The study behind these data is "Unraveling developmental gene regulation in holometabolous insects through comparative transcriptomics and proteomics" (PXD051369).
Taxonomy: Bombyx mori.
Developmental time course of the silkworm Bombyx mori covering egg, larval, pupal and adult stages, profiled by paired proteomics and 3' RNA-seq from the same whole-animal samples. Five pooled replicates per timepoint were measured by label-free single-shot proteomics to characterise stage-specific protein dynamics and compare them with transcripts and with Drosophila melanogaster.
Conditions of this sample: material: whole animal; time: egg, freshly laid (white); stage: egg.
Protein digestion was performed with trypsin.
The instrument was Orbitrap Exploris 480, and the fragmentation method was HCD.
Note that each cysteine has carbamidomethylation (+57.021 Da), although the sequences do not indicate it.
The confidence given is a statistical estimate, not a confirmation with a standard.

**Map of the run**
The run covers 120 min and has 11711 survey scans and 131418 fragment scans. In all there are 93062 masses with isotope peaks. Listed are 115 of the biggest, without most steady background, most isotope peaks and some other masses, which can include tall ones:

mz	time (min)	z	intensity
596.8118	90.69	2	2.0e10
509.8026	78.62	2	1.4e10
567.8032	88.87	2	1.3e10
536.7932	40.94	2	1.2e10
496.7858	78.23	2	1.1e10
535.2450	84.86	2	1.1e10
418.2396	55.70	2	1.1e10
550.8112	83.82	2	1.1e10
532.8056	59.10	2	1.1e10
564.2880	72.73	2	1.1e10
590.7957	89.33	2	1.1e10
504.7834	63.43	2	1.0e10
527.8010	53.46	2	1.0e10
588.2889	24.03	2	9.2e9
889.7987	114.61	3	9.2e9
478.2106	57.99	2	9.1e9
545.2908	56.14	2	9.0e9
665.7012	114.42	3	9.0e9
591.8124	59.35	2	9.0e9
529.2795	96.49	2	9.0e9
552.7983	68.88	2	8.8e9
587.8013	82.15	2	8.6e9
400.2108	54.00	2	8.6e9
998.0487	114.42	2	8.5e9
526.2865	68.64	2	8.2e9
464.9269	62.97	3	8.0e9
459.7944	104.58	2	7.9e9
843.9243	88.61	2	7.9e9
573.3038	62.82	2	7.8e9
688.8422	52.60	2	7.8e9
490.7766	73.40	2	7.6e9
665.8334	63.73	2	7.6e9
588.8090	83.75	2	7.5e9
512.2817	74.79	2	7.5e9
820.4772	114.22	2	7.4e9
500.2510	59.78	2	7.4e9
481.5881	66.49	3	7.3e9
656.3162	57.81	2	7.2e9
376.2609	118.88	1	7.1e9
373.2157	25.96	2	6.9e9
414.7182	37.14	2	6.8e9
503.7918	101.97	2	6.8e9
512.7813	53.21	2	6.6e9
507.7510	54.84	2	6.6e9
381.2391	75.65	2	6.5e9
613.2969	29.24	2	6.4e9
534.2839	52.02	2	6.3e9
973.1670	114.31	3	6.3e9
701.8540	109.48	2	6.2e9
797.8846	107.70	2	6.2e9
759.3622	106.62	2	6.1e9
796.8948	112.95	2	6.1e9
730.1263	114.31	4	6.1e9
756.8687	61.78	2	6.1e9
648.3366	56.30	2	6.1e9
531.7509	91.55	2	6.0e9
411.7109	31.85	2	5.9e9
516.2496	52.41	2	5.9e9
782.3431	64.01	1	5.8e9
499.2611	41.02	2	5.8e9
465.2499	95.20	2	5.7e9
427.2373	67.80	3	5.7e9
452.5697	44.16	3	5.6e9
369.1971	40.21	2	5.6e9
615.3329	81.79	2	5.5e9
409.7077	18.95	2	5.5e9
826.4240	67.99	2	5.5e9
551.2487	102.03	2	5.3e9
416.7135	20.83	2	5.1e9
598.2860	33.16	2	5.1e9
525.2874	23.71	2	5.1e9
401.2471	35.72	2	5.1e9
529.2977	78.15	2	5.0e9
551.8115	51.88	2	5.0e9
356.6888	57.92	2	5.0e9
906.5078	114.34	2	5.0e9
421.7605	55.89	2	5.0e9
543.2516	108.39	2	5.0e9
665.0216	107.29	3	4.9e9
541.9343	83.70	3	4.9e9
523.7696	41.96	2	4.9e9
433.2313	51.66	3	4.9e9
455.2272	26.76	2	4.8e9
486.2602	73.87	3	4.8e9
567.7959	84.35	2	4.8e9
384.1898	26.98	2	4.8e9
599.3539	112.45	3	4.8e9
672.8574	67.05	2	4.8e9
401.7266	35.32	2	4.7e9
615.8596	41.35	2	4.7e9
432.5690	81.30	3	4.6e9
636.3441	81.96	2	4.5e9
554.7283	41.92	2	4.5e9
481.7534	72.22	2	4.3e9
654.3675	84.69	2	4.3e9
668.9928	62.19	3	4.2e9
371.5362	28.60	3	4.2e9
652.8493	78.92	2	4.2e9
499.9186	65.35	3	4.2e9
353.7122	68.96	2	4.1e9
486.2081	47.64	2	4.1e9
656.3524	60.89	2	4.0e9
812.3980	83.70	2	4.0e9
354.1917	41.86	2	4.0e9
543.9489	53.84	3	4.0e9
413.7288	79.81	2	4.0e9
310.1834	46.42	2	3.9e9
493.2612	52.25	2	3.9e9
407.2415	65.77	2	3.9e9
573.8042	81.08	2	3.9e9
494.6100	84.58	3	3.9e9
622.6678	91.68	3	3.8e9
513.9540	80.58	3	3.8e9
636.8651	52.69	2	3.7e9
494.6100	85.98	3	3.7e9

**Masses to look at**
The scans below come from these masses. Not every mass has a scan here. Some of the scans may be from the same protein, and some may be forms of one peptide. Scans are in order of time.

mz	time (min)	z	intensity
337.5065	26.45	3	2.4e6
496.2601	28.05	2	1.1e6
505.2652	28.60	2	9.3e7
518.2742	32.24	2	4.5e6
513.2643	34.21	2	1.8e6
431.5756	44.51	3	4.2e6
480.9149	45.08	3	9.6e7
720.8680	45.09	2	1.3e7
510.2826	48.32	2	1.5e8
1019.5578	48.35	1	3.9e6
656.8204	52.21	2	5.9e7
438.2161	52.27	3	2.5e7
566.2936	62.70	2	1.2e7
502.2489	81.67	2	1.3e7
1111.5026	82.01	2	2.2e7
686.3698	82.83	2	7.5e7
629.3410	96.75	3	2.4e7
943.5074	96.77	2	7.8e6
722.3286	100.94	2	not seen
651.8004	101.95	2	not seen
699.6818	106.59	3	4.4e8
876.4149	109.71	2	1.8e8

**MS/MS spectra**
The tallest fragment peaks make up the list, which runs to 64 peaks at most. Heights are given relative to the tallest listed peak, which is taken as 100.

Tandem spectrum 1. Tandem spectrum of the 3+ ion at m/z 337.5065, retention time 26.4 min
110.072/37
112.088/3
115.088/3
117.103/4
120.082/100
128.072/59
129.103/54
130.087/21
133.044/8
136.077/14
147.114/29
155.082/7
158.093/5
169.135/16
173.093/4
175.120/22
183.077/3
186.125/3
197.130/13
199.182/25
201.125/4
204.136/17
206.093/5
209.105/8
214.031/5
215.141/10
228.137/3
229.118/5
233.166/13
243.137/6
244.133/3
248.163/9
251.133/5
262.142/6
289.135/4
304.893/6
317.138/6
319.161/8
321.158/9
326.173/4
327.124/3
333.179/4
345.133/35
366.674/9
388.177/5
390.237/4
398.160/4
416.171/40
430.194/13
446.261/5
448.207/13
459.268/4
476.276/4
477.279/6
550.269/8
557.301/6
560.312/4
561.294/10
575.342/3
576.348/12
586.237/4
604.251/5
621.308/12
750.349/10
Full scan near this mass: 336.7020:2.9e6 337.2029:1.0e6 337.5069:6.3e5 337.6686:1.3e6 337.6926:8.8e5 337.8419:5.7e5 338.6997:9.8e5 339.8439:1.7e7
Assigned peaks:
147.114,y1
262.142,y2
390.237,y3
550.269,y4
621.308,y5
750.349,y6
129.103,y1-18
130.087,y1-17
244.133,y2-18
366.674,b6-17^2+
233.166,a2
120.082,immonium F
133.044,immonium C(cam)
Putative IDs:
#1 FIEACKDK (confidence 0.99)
From: Cytochrome c oxidase subunit 5A, mitochondrial (100134927, Q2F5S6)

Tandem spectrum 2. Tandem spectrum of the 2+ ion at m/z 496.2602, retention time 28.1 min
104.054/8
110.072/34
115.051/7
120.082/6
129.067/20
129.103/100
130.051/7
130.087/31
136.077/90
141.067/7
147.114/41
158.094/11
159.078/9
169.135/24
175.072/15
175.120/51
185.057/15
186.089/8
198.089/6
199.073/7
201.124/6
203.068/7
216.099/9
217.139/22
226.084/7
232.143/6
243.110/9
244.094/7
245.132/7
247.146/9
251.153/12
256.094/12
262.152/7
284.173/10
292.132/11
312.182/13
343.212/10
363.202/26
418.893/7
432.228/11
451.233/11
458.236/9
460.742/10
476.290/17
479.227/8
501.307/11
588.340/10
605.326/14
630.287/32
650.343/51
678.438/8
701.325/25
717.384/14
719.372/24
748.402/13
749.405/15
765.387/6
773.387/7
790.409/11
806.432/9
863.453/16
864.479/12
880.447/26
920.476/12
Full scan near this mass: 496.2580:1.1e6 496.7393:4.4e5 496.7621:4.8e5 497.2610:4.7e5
Assigned peaks:
175.120,y1
312.182,y2
650.343,y6
749.405,y7
806.432,y8
863.453,y9
432.228,y9^2+
920.476,y10
460.742,y10^2+
129.067,b2
186.089,b3
243.110,b4
158.094,a3
226.084,D[-18.0106]GA internal
110.072,immonium H
Putative IDs:
#1 AGGGVD[-18.0106]GAIHR (confidence 0.85)
#2 none of these (confidence 0.15)
From: LRP16 protein (732954, Q1HPZ5)

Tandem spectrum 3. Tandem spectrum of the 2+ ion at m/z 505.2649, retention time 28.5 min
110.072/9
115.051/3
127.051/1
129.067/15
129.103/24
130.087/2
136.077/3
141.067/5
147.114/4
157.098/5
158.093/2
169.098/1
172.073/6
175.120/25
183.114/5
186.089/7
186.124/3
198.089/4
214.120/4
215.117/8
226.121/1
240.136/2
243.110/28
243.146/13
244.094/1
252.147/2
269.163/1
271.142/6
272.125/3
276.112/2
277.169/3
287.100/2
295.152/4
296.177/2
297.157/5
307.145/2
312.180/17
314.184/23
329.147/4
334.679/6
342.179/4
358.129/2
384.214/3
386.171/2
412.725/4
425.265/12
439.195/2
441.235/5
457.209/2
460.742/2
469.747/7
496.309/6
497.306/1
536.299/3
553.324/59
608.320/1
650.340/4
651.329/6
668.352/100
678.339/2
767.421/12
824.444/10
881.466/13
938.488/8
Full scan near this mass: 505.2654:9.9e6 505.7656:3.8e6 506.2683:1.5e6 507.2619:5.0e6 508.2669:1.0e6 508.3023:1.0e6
Relative to scan 2, this peptide measures about 18.01 Da heavier. Shared peaks include that scan's b2, b3, b4, y1 and y2. Moved by the same mass, divided by the ion's charge: that scan's y6 to 668.352, y7 to 767.421, y8 to 824.444, y9 to 881.466, y9^2+ to 441.235.
Assigned peaks:
175.120,y1
312.180,y2
425.265,y3
553.324,y5
277.169,y5^2+
668.352,y6
334.679,y6^2+
767.421,y7
384.214,y7^2+
824.444,y8
412.725,y8^2+
881.466,y9
441.235,y9^2+
938.488,y10
469.747,y10^2+
129.067,b2
186.089,b3
243.110,b4
342.179,b5
457.209,b6
295.152,y2-17
536.299,y5-17
650.340,y6-18
651.329,y6-17
460.742,y10-18^2+
439.195,b6-18
158.093,a3
215.117,a4
314.184,a5
115.051,GG internal
129.103,GV-28 internal
157.098,GV internal
172.073,GGG internal
214.120,GGV internal
244.094,DGA internal
271.142,GGGV internal
272.125,GVD internal
329.147,GGVD internal
110.072,immonium H
Putative IDs:
#1 AGGGVDGAIHR (confidence 0.99)
From: LRP16 protein (732954, Q1HPZ5)

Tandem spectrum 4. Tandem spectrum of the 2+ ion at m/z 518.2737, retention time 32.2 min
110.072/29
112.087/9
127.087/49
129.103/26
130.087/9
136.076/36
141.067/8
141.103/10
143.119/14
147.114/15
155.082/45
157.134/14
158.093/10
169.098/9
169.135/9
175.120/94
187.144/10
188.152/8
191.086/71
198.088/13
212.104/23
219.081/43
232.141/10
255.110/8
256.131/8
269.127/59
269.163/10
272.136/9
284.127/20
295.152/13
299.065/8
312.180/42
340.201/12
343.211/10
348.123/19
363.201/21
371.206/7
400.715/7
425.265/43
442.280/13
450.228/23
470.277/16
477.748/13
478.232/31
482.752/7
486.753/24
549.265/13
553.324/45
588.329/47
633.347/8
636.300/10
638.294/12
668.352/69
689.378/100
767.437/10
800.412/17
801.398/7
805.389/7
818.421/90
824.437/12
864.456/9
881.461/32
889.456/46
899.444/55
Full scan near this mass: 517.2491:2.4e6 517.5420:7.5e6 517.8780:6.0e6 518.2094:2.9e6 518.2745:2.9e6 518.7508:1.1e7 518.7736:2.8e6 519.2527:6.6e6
Against scan 3, the neutral mass is about 26.02 Da heavier. Shared peaks include scan 3's y1, y2, y3, y5, y6, y8 and y9. Moved by the same mass: that scan's b2 to 155.082, b3 to 212.104, b4 to 269.127.
Assigned peaks:
175.120,y1
312.180,y2
425.265,y3
553.324,y5
668.352,y6
824.437,y8
881.461,y9
155.082,b2
212.104,b3
269.127,b4
158.093,y1-17
295.152,y2-17
127.087,a2
110.072,immonium H
112.087,immonium R-17
Putative IDs:
#1 [+26.0157]-AGGGVDGAIHR (confidence 0.75)
#2 none of these (confidence 0.25)
From: LRP16 protein (732954, Q1HPZ5), if the peptide is right

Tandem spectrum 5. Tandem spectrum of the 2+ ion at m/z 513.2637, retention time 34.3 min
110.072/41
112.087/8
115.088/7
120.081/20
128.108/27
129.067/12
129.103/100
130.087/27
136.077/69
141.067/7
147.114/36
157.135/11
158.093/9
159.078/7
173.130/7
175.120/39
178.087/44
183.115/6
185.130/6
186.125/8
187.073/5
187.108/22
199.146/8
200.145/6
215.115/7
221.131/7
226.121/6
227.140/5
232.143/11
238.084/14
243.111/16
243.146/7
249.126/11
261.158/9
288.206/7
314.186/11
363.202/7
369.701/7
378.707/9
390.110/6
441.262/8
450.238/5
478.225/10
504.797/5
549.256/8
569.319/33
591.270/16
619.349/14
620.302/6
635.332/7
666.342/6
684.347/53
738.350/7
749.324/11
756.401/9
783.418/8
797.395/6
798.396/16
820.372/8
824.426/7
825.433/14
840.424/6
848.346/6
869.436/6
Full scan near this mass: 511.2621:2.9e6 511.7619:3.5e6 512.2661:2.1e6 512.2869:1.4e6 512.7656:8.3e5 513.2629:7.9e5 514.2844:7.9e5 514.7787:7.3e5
Compared with scan 3, this peptide measures about 16.00 Da heavier. Shared peaks include that scan's b2, b4 and y1. Moved by the same mass: that scan's y3 to 441.262, y5 to 569.319, y6 to 684.347, y7 to 783.418.
Assigned peaks:
175.120,y1
441.262,y3
569.319,y5
684.347,y6
783.418,y7
129.067,b2
243.111,b4
666.342,y6-18
158.093,a3
215.115,a4
110.072,immonium H
112.087,immonium R-17
Putative IDs:
#1 AGGGVDGAIH[+15.9949]R (confidence 0.70)
#2 none of these (confidence 0.30)
From: LRP16 protein (732954, Q1HPZ5), if the peptide is right

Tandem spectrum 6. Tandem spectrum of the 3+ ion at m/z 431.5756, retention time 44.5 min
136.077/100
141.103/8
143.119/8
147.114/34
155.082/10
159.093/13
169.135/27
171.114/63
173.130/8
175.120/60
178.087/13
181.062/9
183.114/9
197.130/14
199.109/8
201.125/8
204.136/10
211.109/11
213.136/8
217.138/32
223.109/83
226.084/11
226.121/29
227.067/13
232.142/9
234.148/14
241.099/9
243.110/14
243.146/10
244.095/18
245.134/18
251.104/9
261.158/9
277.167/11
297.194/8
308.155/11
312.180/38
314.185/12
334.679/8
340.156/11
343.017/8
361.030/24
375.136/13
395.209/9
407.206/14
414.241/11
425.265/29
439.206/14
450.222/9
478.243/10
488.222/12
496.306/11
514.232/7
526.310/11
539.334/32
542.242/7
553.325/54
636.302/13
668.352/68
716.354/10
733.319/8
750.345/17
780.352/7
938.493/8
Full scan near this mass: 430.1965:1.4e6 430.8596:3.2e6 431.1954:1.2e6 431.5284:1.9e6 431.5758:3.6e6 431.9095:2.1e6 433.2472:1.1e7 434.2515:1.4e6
Relative to scan 3, this peptide measures about 283.19 Da heavier. Recurring here: scan 3's y1, y2, y3, y5, y5^2+, y6, y6^2+ and y10.
Assigned peaks:
175.120,y1
312.180,y2
425.265,y3
213.136,y3^2+
496.306,y4
553.325,y5
277.167,y5^2+
668.352,y6
334.679,y6^2+
938.493,y10
243.110,AGGG internal
244.095,DGA internal
314.185,KAGG internal
Putative IDs:
#1 [+42.0106]-LKAGGGVDGAIHR (confidence 0.85)
#2 none of these (confidence 0.15)
From: LRP16 protein (732954, Q1HPZ5)

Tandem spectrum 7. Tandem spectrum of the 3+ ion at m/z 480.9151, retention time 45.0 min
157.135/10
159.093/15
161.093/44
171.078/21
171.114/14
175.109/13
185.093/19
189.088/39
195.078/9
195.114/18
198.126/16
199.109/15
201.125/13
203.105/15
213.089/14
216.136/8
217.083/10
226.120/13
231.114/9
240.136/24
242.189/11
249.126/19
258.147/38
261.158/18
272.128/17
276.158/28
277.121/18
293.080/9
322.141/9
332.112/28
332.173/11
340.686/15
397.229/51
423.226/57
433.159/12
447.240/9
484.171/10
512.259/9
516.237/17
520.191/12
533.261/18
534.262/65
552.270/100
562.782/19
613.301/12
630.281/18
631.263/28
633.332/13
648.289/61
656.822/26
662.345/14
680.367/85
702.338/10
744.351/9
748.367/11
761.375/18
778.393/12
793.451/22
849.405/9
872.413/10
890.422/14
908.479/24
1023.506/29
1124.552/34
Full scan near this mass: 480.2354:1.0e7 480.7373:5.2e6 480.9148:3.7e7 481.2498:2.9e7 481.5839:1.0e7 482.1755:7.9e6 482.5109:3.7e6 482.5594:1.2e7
Assigned peaks:
276.158,y2
423.226,y3
552.270,y4
680.367,y5
340.686,y5^2+
793.451,y6
397.229,y6^2+
908.479,y7
1023.506,y8
512.259,y8^2+
1124.552,y9
562.782,y9^2+
613.301,y10^2+
656.822,y11^2+
216.136,b2
159.093,b3^2+
533.261,b5
648.289,b6
761.375,b7
258.147,y2-18
534.262,y4-18
332.173,y5-17^2+
198.126,b2-18
199.109,b2-17
516.237,b5-17
630.281,b6-18
631.263,b6-17
744.351,b7-17
161.093,ST-28 internal
171.078,ST-18 internal
175.109,TT-28 internal
185.093,TT-18 internal
189.088,ST internal
203.105,TT internal
217.083,TD internal
242.189,LK internal
249.126,EF-28 internal
277.121,EF internal
332.112,TDD internal
433.159,TTDD internal
Putative IDs:
#1 KSTTDDLKEFEK (confidence 0.99)
From: LRP16 protein (732954, Q1HPZ5)

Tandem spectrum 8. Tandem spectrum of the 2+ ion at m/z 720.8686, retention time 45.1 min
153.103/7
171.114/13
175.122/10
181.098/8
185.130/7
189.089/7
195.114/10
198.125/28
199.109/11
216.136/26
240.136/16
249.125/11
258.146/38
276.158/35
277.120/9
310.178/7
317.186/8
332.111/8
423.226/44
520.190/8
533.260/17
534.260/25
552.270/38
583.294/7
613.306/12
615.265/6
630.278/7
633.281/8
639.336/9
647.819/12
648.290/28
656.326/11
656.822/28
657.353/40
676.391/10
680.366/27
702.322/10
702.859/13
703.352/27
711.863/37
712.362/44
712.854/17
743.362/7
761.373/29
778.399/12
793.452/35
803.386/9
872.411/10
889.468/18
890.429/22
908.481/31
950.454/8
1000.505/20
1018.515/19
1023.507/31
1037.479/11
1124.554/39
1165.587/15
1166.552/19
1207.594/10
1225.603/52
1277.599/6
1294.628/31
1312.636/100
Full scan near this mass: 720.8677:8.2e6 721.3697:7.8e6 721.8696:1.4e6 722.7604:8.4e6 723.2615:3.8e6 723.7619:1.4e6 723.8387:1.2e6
Same neutral mass as scan 7, in a different charge state and at about the same time. The peaks in common include that scan's y4, y5, y6, y7, y8, y9, y10^2+ and y11^2+.
Assigned peaks:
276.158,y2
423.226,y3
552.270,y4
680.366,y5
793.452,y6
908.481,y7
1023.507,y8
1124.554,y9
1225.603,y10
613.306,y10^2+
1312.636,y11
656.822,y11^2+
216.136,b2
317.186,b3
533.260,b5
648.290,b6
761.373,b7
889.468,b8
1018.515,b9
1165.587,b10
583.294,b10^2+
1294.628,b11
647.819,b11^2+
258.146,y2-18
534.260,y4-18
1207.594,y10-18
198.125,b2-18
199.109,b2-17
630.278,b6-18
743.362,b7-18
1000.505,b9-18
1277.599,b11-17
711.863,prec-18^2+
712.362,prec-17^2+
189.089,ST internal
249.125,EF-28 internal
277.120,EF internal
332.111,TDD internal
Putative IDs:
#1 KSTTDDLKEFEK (confidence 0.99)
From: LRP16 protein (732954, Q1HPZ5)

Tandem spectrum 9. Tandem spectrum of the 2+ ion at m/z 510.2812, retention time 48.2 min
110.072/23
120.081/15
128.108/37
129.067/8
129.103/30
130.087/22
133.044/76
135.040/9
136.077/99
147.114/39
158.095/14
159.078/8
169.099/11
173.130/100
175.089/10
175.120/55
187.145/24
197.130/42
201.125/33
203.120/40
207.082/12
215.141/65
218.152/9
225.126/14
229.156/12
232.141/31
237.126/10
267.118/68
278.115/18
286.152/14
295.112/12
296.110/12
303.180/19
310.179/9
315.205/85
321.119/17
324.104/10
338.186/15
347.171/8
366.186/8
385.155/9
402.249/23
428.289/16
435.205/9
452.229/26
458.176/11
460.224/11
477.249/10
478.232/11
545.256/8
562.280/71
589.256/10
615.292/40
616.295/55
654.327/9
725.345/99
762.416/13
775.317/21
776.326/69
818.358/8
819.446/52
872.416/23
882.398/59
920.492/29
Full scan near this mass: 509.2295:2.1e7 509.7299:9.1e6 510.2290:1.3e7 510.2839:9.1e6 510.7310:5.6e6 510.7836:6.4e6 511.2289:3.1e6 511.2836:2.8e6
Assigned peaks:
147.114,y1
218.152,y2
315.205,y3
428.289,y4
762.416,y7
819.446,y8
920.492,y9
201.125,b2
478.232,b5
129.103,y1-18
130.087,y1-17
460.224,b5-18
173.130,a2
278.115,GGY internal
136.077,immonium Y
Putative IDs:
#1 VTGGYNLPAK (confidence 0.99)
From: LRP16 protein (732954, Q1HPZ5)

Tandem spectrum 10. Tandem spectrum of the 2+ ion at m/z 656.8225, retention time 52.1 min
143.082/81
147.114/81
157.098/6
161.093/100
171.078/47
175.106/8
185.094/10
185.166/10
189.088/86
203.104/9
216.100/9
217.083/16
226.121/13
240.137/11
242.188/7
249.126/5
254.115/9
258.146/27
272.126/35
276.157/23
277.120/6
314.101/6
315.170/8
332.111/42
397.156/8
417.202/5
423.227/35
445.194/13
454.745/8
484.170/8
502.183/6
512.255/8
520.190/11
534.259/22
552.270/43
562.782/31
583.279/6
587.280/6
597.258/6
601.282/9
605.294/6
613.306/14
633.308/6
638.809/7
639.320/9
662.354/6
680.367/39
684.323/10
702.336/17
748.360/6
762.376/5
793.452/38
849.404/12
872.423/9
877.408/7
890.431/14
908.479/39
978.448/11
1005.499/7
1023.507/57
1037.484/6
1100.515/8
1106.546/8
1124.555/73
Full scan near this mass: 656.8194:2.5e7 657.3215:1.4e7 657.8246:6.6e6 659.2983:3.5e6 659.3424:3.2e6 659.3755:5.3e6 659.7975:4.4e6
Compared with scan 8, the neutral mass is about 128.09 Da lighter. Shared peaks include scan 8's y3, y4, y5, y6, y7, y8, y9 and y10^2+. Moved by the same mass: scan 8's b3 to 189.088 (b2 here), b6 to 520.190 (b5 here), b10 to 1037.484 (b9 here).
Assigned peaks:
147.114,y1
276.157,y2
423.227,y3
552.270,y4
680.367,y5
793.452,y6
908.479,y7
454.745,y7^2+
1023.507,y8
512.255,y8^2+
1124.555,y9
562.782,y9^2+
613.306,y10^2+
189.088,b2
520.190,b5
1037.484,b9
258.146,y2-18
534.259,y4-18
662.354,y5-18
1005.499,y8-18
1106.546,y9-18
171.078,b2-18
272.126,b3-18
502.183,b5-18
161.093,a2
185.094,TT-18 internal
203.104,TT internal
217.083,TD internal
242.188,LK internal
249.126,EF-28 internal
277.120,EF internal
314.101,TDD-18 internal
332.111,TDD internal
445.194,TDDL internal
Putative IDs:
#1 STTDDLKEFEK (confidence 0.99)
From: LRP16 protein (732954, Q1HPZ5)

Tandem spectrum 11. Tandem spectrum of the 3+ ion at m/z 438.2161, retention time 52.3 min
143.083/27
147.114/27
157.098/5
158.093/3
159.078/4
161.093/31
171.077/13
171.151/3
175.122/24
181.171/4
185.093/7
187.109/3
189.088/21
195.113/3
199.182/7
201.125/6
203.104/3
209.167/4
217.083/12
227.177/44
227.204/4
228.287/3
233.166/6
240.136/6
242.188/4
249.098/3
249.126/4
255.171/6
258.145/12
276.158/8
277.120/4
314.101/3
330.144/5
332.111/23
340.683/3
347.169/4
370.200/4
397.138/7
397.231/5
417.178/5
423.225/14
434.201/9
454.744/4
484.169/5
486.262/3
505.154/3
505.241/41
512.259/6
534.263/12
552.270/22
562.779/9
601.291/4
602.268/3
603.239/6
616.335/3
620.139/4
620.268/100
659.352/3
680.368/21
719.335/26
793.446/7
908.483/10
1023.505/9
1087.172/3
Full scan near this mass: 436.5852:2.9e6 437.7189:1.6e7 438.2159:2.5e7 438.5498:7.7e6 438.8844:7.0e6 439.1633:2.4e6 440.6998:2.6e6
The same neutral mass as scan 10, at another charge and at about the same time. The peaks in common include scan 10's y4, y5, y6, y7, y7^2+, y8, y8^2+ and y9^2+.
Assigned peaks:
147.114,y1
276.158,y2
423.225,y3
552.270,y4
680.368,y5
340.683,y5^2+
793.446,y6
397.231,y6^2+
908.483,y7
454.744,y7^2+
1023.505,y8
512.259,y8^2+
562.779,y9^2+
189.088,b2
258.145,y2-18
534.263,y4-18
171.077,b2-18
161.093,a2
314.101,TDD-18 internal
332.111,TDD internal
486.262,DLKE internal
Putative IDs:
#1 STTDDLKEFEK (confidence 0.99)
From: LRP16 protein (732954, Q1HPZ5)

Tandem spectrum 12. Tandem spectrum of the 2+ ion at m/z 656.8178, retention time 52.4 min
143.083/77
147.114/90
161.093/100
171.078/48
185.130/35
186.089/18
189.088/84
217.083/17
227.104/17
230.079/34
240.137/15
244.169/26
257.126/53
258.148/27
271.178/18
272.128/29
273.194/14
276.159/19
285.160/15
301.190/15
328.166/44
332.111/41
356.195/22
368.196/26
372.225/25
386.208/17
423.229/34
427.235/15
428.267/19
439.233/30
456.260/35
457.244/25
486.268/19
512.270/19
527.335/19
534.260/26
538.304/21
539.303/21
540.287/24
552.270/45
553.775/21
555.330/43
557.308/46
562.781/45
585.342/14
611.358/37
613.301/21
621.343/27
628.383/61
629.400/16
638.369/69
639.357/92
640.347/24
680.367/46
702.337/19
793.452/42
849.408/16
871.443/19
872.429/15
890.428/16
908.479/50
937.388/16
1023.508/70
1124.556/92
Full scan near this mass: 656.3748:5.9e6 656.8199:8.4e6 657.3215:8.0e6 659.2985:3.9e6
The same neutral mass as scan 11, in a different charge state and at about the same time. Recurring here: that scan's y2, y3, y4, y5, y6, y7, y8 and y9^2+.
Assigned peaks:
147.114,y1
276.159,y2
423.229,y3
552.270,y4
680.367,y5
793.452,y6
908.479,y7
1023.508,y8
1124.556,y9
562.781,y9^2+
613.301,y10^2+
189.088,b2
258.148,y2-18
534.260,y4-18
553.775,y9-18^2+
171.078,b2-18
272.128,b3-18
161.093,a2
217.083,TD internal
332.111,TDD internal
Putative IDs:
#1 STTDDLKEFEK (confidence 0.99)
From: LRP16 protein (732954, Q1HPZ5)

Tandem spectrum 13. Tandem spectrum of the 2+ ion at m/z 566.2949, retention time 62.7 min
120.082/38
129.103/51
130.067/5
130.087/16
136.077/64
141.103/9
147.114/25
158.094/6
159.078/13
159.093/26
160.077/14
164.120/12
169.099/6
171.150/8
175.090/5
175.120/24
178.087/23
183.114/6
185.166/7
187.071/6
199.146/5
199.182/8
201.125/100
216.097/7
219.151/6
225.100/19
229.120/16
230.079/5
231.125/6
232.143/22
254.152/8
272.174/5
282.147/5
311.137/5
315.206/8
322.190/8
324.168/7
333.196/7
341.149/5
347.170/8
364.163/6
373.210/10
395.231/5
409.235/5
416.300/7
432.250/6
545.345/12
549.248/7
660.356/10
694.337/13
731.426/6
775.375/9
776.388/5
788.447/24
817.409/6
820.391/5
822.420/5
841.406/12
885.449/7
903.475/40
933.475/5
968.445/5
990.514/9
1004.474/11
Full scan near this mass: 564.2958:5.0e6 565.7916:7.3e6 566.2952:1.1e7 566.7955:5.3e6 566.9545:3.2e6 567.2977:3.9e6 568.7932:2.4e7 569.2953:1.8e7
Assigned peaks:
147.114,y1
416.300,y3
545.345,y4
731.426,y5
788.447,y6
903.475,y7
229.120,b2
129.103,y1-18
130.087,y1-17
968.445,b8-17
201.125,a2
159.093,immonium W
Putative IDs:
#1 DIDGWEIRK (confidence 0.99)
From: Cytochrome c oxidase subunit 5A, mitochondrial (100134927, Q2F5S6)

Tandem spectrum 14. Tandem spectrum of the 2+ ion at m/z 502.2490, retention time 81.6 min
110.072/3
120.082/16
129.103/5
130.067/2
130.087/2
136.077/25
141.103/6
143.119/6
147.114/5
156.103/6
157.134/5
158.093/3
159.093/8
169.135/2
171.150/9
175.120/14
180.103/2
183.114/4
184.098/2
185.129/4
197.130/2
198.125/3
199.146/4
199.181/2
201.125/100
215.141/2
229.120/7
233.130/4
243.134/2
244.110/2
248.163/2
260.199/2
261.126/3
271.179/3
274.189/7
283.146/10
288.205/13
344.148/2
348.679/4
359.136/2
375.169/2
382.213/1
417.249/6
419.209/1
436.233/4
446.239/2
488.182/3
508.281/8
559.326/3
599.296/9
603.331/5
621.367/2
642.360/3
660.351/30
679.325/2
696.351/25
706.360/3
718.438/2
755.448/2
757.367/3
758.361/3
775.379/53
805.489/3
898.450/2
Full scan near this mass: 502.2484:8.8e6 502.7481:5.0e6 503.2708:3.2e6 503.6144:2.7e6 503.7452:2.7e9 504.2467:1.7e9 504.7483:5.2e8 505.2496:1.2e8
Compared with scan 13, this peptide measures about 128.09 Da lighter. The peaks in common include scan 13's b2. Shifted by that mass: scan 13's y3 to 288.205 (y2 here), y4 to 417.249 (y3 here), y5 to 603.331 (y4 here), y6 to 660.351 (y5 here), y7 to 775.379 (y6 here).
Assigned peaks:
175.120,y1
288.205,y2
417.249,y3
603.331,y4
660.351,y5
775.379,y6
229.120,b2
344.148,b3
158.093,y1-17
271.179,y2-17
757.367,y6-18
201.125,a2
215.141,EI-28 internal
243.134,EI internal
244.110,GW internal
359.136,DGW internal
488.182,DGWE internal
159.093,immonium W
Putative IDs:
#1 DIDGWEIR (confidence 0.99)
From: Cytochrome c oxidase subunit 5A, mitochondrial (100134927, Q2F5S6)

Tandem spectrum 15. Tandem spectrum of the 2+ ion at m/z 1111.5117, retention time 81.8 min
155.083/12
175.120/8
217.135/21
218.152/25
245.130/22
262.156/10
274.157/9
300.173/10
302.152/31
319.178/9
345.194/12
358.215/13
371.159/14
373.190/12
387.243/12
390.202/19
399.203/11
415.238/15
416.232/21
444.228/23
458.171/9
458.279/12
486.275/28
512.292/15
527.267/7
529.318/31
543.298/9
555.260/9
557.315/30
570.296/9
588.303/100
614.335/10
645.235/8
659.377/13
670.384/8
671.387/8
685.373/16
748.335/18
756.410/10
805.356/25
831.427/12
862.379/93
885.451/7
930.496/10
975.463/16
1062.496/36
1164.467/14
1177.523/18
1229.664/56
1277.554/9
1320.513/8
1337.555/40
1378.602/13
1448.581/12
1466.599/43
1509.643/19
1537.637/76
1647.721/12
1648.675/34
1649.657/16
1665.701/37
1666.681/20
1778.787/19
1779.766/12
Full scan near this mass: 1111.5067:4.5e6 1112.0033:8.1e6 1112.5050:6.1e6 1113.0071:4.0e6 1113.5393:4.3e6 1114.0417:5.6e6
Assigned peaks:
218.152,y2
390.202,y4
588.303,y6
748.335,y7
805.356,y8
862.379,y9
975.463,y10
1062.496,y11
1177.523,y12
1337.555,y13
1466.599,y14
1537.637,y15
1665.701,y16
1778.787,y17
444.228,b5
557.315,b6
685.373,b7
756.410,b8
885.451,b9
570.296,y6-18
1448.581,y14-18
1648.675,y16-17
416.232,a5
529.318,a6
155.083,GP internal
217.135,PF-28 internal
245.130,PF internal
302.152,GPF internal
358.215,PFL internal
371.159,PTGD internal
373.190,AGPF internal
415.238,GPFL internal
486.275,PFLQ internal
Putative IDs:
#1 AAGPFLQAECDSIGGCPTGDAK (confidence 0.90)
From: LRP16 protein (732954, Q1HPZ5)

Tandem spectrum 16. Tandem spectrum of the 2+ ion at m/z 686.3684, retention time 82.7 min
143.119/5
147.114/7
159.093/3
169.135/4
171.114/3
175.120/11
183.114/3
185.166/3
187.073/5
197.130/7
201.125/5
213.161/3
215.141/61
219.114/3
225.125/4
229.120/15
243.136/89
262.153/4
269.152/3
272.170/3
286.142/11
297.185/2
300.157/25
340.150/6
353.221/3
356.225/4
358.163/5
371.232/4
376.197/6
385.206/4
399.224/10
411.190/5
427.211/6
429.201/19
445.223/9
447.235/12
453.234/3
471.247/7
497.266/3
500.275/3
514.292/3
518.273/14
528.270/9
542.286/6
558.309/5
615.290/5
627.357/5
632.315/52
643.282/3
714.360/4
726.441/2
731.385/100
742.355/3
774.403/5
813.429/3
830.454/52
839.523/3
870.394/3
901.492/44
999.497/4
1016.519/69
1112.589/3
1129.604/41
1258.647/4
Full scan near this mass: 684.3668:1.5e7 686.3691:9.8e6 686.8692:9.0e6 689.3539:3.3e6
Assigned peaks:
175.120,y1
262.153,y2
376.197,y3
447.235,y4
518.273,y5
632.315,y6
731.385,y7
830.454,y8
901.492,y9
1016.519,y10
1129.604,y11
1258.647,y12
243.136,b2
471.247,b4
542.286,b5
615.290,y6-17
714.360,y7-17
813.429,y8-17
999.497,y10-17
225.125,b2-18
453.234,b4-18
215.141,a2
514.292,a5
143.119,AV-28 internal
171.114,AV internal
187.073,DA internal
201.125,ID-28 internal
229.120,ID internal
286.142,DAV internal
300.157,IDA internal
340.150,EID-18 internal
358.163,EID internal
399.224,IDAV internal
429.201,EIDA internal
Putative IDs:
#1 LEIDAVVNAANSR (confidence 0.99)
From: LRP16 protein (732954, Q1HPZ5)

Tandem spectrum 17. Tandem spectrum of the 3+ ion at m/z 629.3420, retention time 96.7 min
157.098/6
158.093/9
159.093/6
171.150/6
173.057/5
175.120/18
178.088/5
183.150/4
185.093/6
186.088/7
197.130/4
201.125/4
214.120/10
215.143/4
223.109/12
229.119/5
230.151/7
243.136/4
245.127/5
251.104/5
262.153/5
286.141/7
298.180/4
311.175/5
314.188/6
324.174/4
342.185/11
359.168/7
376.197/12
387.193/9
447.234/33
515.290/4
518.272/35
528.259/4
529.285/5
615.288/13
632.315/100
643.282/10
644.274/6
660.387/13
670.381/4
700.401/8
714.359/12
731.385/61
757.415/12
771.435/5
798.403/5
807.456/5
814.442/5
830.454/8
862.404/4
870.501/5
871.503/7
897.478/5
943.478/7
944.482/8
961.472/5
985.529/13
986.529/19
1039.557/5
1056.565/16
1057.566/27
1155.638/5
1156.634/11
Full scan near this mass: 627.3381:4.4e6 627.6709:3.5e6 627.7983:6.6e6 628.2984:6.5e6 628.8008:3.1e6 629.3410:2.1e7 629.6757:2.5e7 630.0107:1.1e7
Relative to scan 16, the neutral mass is about 514.28 Da heavier. Recurring here: that scan's y1, y2, y3, y4, y5, y6, y7 and y8. Shifted by that mass: scan 16's b2 to 757.415 (b7 here), b4 to 985.529 (b9 here), b5 to 1056.565 (b10 here).
Assigned peaks:
175.120,y1
262.153,y2
376.197,y3
447.234,y4
518.272,y5
632.315,y6
731.385,y7
830.454,y8
173.057,b2
286.141,b3
387.193,b4
515.290,b5
757.415,b7
870.501,b8
985.529,b9
1056.565,b10
1155.638,b11
158.093,y1-17
245.127,y2-17
359.168,y3-17
615.288,y6-17
714.359,y7-17
186.088,NA internal
201.125,DI-28 internal
214.120,VN internal
229.119,DI internal
230.151,TK internal
243.136,LE internal
Putative IDs:
#1 GDITKLEIDAVVNAANSR (confidence 0.99)
From: LRP16 protein (732954, Q1HPZ5)

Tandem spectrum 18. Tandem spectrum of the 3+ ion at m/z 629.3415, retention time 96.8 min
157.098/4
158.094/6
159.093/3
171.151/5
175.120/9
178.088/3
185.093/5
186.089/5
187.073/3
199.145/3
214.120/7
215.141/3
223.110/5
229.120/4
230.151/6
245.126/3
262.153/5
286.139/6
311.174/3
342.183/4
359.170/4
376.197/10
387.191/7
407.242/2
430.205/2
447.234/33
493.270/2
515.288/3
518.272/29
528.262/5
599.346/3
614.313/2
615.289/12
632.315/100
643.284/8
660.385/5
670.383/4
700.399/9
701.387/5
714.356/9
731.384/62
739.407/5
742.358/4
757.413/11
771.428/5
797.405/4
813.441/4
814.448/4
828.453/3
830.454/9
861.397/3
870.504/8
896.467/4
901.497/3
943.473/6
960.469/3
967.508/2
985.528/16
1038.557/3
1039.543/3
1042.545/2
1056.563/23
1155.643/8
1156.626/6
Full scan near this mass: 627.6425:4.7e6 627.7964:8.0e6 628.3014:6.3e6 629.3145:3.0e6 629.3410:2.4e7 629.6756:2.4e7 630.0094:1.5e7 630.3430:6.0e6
The same precursor as scan 17 and at about the same time. The peaks in common include that scan's y1, y2, y3, y4, y5, y6, y7 and y8.
Assigned peaks:
175.120,y1
262.153,y2
376.197,y3
447.234,y4
518.272,y5
632.315,y6
731.384,y7
830.454,y8
901.497,y9
286.139,b3
387.191,b4
515.288,b5
757.413,b7
870.504,b8
985.528,b9
493.270,b9^2+
1056.563,b10
1155.643,b11
158.094,y1-17
245.126,y2-17
359.170,y3-17
430.205,y4-17
615.289,y6-17
714.356,y7-17
739.407,b7-18
967.508,b9-18
1038.557,b10-18
1039.543,b10-17
171.151,VV-28 internal
186.089,NA internal
187.073,DA internal
199.145,VV internal
214.120,VN internal
215.141,IT internal
229.120,DI internal
230.151,TK internal
Putative IDs:
#1 GDITKLEIDAVVNAANSR (confidence 0.99)
From: LRP16 protein (732954, Q1HPZ5)

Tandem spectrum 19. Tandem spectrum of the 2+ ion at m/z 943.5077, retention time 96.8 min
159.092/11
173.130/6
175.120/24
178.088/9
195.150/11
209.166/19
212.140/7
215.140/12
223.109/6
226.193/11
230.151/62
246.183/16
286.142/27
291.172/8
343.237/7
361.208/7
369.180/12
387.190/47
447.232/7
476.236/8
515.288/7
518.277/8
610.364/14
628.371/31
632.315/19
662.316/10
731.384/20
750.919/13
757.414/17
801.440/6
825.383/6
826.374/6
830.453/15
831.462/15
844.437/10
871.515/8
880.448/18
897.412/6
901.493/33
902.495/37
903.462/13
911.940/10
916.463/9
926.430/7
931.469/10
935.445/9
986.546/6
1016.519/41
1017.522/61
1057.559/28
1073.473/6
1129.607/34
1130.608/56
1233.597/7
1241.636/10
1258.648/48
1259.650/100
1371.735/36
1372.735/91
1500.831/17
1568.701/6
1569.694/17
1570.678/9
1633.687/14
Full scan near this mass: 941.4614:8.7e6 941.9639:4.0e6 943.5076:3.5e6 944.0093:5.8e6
The same neutral mass as scan 18, at another charge and at about the same time. The peaks in common include that scan's b7, y1, y4, y5, y6, y7, y8 and y9.
Assigned peaks:
175.120,y1
447.232,y4
518.277,y5
632.315,y6
731.384,y7
830.453,y8
901.493,y9
1016.519,y10
1129.607,y11
1258.648,y12
1371.735,y13
286.142,b3
387.190,b4
515.288,b5
628.371,b6
757.414,b7
369.180,b4-18
610.364,b6-18
343.237,ITK internal
831.462,y8 isotope
902.495,y9 isotope
Putative IDs:
#1 GDITKLEIDAVVNAANSR (confidence 0.99)
From: LRP16 protein (732954, Q1HPZ5)

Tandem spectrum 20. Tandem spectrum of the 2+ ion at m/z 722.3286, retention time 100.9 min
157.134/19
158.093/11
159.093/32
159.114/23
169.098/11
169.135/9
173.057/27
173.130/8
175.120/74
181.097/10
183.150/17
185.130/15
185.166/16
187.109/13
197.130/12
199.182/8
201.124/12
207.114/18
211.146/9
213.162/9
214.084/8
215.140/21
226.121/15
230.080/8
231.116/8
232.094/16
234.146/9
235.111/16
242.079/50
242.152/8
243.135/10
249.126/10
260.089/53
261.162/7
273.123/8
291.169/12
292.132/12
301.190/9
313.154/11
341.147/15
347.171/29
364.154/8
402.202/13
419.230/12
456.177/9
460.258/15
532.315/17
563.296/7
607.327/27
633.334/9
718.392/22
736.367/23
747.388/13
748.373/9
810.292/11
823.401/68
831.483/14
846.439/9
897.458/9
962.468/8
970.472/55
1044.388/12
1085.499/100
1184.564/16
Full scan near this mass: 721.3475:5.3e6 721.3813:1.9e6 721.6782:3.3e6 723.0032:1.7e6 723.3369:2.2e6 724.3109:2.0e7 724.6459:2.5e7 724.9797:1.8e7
Assigned peaks:
175.120,y1
347.171,y3
460.258,y4
607.327,y5
736.367,y6
823.401,y7
970.472,y8
1085.499,y9
1184.564,y10
173.057,b2
260.089,b3
158.093,y1-17
273.123,y2-17
242.079,b3-18
341.147,b4-18
456.177,b5-18
232.094,a3
159.114,SV-28 internal
169.098,SV-18 internal
187.109,SV internal
207.114,FS-28 internal
235.111,FS internal
261.162,FI internal
364.154,FSE internal
Putative IDs:
#1 DGSVDFSEFIGDR (confidence 0.99)
From: Reticulocalbin-3 (A0A8R2LT92)

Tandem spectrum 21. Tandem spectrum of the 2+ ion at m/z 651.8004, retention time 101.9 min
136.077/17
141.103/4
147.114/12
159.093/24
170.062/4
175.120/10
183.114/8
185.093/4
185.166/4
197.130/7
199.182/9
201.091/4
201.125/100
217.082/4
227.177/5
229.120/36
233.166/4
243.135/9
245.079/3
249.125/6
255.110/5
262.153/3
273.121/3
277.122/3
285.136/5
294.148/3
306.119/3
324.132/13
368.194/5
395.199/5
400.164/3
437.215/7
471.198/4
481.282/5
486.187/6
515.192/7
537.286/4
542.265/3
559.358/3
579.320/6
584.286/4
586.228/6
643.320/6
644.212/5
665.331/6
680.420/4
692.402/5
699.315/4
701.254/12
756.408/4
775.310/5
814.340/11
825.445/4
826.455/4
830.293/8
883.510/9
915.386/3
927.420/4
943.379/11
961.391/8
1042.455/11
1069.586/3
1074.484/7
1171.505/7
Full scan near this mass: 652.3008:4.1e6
Assigned peaks:
961.391,y8
1074.484,y9
229.120,b2
665.331,b6
927.420,b8
1042.455,b9
1171.505,b10
243.135,y2-18
943.379,y8-18
201.125,a2
306.119,GEH-18 internal
324.132,GEH internal
400.164,HFD internal
437.215,LGEH internal
515.192,HFDD internal
Putative IDs:
#1 DLLGEHFDDEL (confidence 0.85)
#2 none of these (confidence 0.15)
From: Reticulocalbin-3 (A0A8R2LT92)

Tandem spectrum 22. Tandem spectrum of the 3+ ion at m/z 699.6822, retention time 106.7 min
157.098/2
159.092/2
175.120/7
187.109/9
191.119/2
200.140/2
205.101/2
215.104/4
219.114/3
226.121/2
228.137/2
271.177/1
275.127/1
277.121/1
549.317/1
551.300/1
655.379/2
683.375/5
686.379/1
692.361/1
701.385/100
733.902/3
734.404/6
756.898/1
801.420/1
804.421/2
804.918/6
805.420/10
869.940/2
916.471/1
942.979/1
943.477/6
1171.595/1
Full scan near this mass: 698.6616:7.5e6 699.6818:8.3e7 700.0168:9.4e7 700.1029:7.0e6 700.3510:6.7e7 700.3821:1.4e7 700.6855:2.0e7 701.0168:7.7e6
Assigned peaks: none
Putative IDs: none found

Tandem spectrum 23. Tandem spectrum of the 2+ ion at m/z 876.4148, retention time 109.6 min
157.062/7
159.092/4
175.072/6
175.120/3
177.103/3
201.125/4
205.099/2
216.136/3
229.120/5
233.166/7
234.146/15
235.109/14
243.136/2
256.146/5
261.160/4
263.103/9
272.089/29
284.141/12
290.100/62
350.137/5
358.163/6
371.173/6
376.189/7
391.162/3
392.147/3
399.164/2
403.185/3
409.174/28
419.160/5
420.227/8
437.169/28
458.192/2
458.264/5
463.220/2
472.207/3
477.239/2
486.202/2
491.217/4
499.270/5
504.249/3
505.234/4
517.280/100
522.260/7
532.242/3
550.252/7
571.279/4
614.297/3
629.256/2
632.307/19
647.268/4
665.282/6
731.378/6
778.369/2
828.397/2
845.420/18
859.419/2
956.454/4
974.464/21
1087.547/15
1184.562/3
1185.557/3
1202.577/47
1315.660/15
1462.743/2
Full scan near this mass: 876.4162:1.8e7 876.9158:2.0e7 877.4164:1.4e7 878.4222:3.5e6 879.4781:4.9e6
Assigned peaks:
234.146,y2
420.227,y3
517.280,y4
632.307,y5
731.378,y6
845.420,y7
974.464,y8
1087.547,y9
1202.577,y10
1315.660,y11
1462.743,y12
175.072,b2
290.100,b3
437.169,b4
550.252,b5
665.282,b6
778.369,b7
216.136,y2-18
499.270,y4-18
614.297,y5-18
828.397,y7-17
956.454,y8-18
1184.562,y10-18
1185.557,y10-17
157.062,b2-18
272.089,b3-18
419.160,b4-18
532.242,b5-18
647.268,b6-18
409.174,a4
522.260,a5
201.125,ID-28 internal
229.120,ID internal
233.166,FI-28 internal
235.109,DF-28 internal
243.136,LE internal
256.146,PW-28 internal
261.160,FI internal
263.103,DF internal
284.141,PW internal
350.137,SDF internal
358.163,DLE internal
371.173,PWS internal
376.189,DFI internal
458.192,ENVD internal
463.220,SDFI internal
472.207,DLEN internal
486.202,DPWS internal
491.217,DFID internal
159.092,immonium W
Putative IDs:
#1 SSDFIDLENVDPWSK (confidence 0.99)
From: LRP16 protein (732954, Q1HPZ5)

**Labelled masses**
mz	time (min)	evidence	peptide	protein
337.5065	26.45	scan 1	FIEACKDK	Cytochrome c oxidase subunit 5A, mitochondrial (Q2F5S6)
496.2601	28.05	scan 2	AGGGVD[-18.0106]GAIHR	LRP16 protein (Q1HPZ5)
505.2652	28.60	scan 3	AGGGVDGAIHR	LRP16 protein (Q1HPZ5)
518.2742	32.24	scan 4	[+26.0157]-AGGGVDGAIHR (uncertain)	LRP16 protein (Q1HPZ5), if the peptide is right
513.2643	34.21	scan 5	AGGGVDGAIH[+15.9949]R (uncertain)	LRP16 protein (Q1HPZ5), if the peptide is right
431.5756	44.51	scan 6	[+42.0106]-LKAGGGVDGAIHR	LRP16 protein (Q1HPZ5)
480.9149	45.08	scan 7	KSTTDDLKEFEK	LRP16 protein (Q1HPZ5)
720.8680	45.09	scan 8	KSTTDDLKEFEK	LRP16 protein (Q1HPZ5)
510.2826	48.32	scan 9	VTGGYNLPAK	LRP16 protein (Q1HPZ5)
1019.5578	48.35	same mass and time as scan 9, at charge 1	VTGGYNLPAK	LRP16 protein (Q1HPZ5)
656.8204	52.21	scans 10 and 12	STTDDLKEFEK	LRP16 protein (Q1HPZ5)
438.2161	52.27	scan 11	STTDDLKEFEK	LRP16 protein (Q1HPZ5)
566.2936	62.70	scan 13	DIDGWEIRK	Cytochrome c oxidase subunit 5A, mitochondrial (Q2F5S6)
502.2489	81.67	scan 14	DIDGWEIR	Cytochrome c oxidase subunit 5A, mitochondrial (Q2F5S6)
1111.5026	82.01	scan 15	AAGPFLQAECDSIGGCPTGDAK	LRP16 protein (Q1HPZ5)
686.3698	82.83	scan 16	LEIDAVVNAANSR	LRP16 protein (Q1HPZ5)
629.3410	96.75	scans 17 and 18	GDITKLEIDAVVNAANSR	LRP16 protein (Q1HPZ5)
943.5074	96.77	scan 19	GDITKLEIDAVVNAANSR	LRP16 protein (Q1HPZ5)
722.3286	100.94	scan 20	DGSVDFSEFIGDR	Reticulocalbin-3 (A0A8R2LT92)
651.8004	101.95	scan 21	DLLGEHFDDEL	Reticulocalbin-3 (A0A8R2LT92)
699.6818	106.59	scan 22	not assigned	-
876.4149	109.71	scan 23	SSDFIDLENVDPWSK	LRP16 protein (Q1HPZ5)

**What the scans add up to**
- Scans 1, 13 and 14: 3 peptides of Cytochrome c oxidase subunit 5A, mitochondrial (100134927, Q2F5S6). These scans cover residues 54-62 and 98-105 of its 151 residues.
- Scans 2, 3, 6, 7, 8, 9, 10, 11, 12, 15, 16, 17, 18, 19 and 23: 9 peptides of LRP16 protein (732954, Q1HPZ5). These scans cover residues 59-73, 85-96 and 116-178 of its 275 residues. Scans 4 and 5 may belong here too.
- Scans 20 and 21: 2 peptides of Reticulocalbin-3 (A0A8R2LT92). These scans cover residues 221-233 and 320-330 of its 330 residues.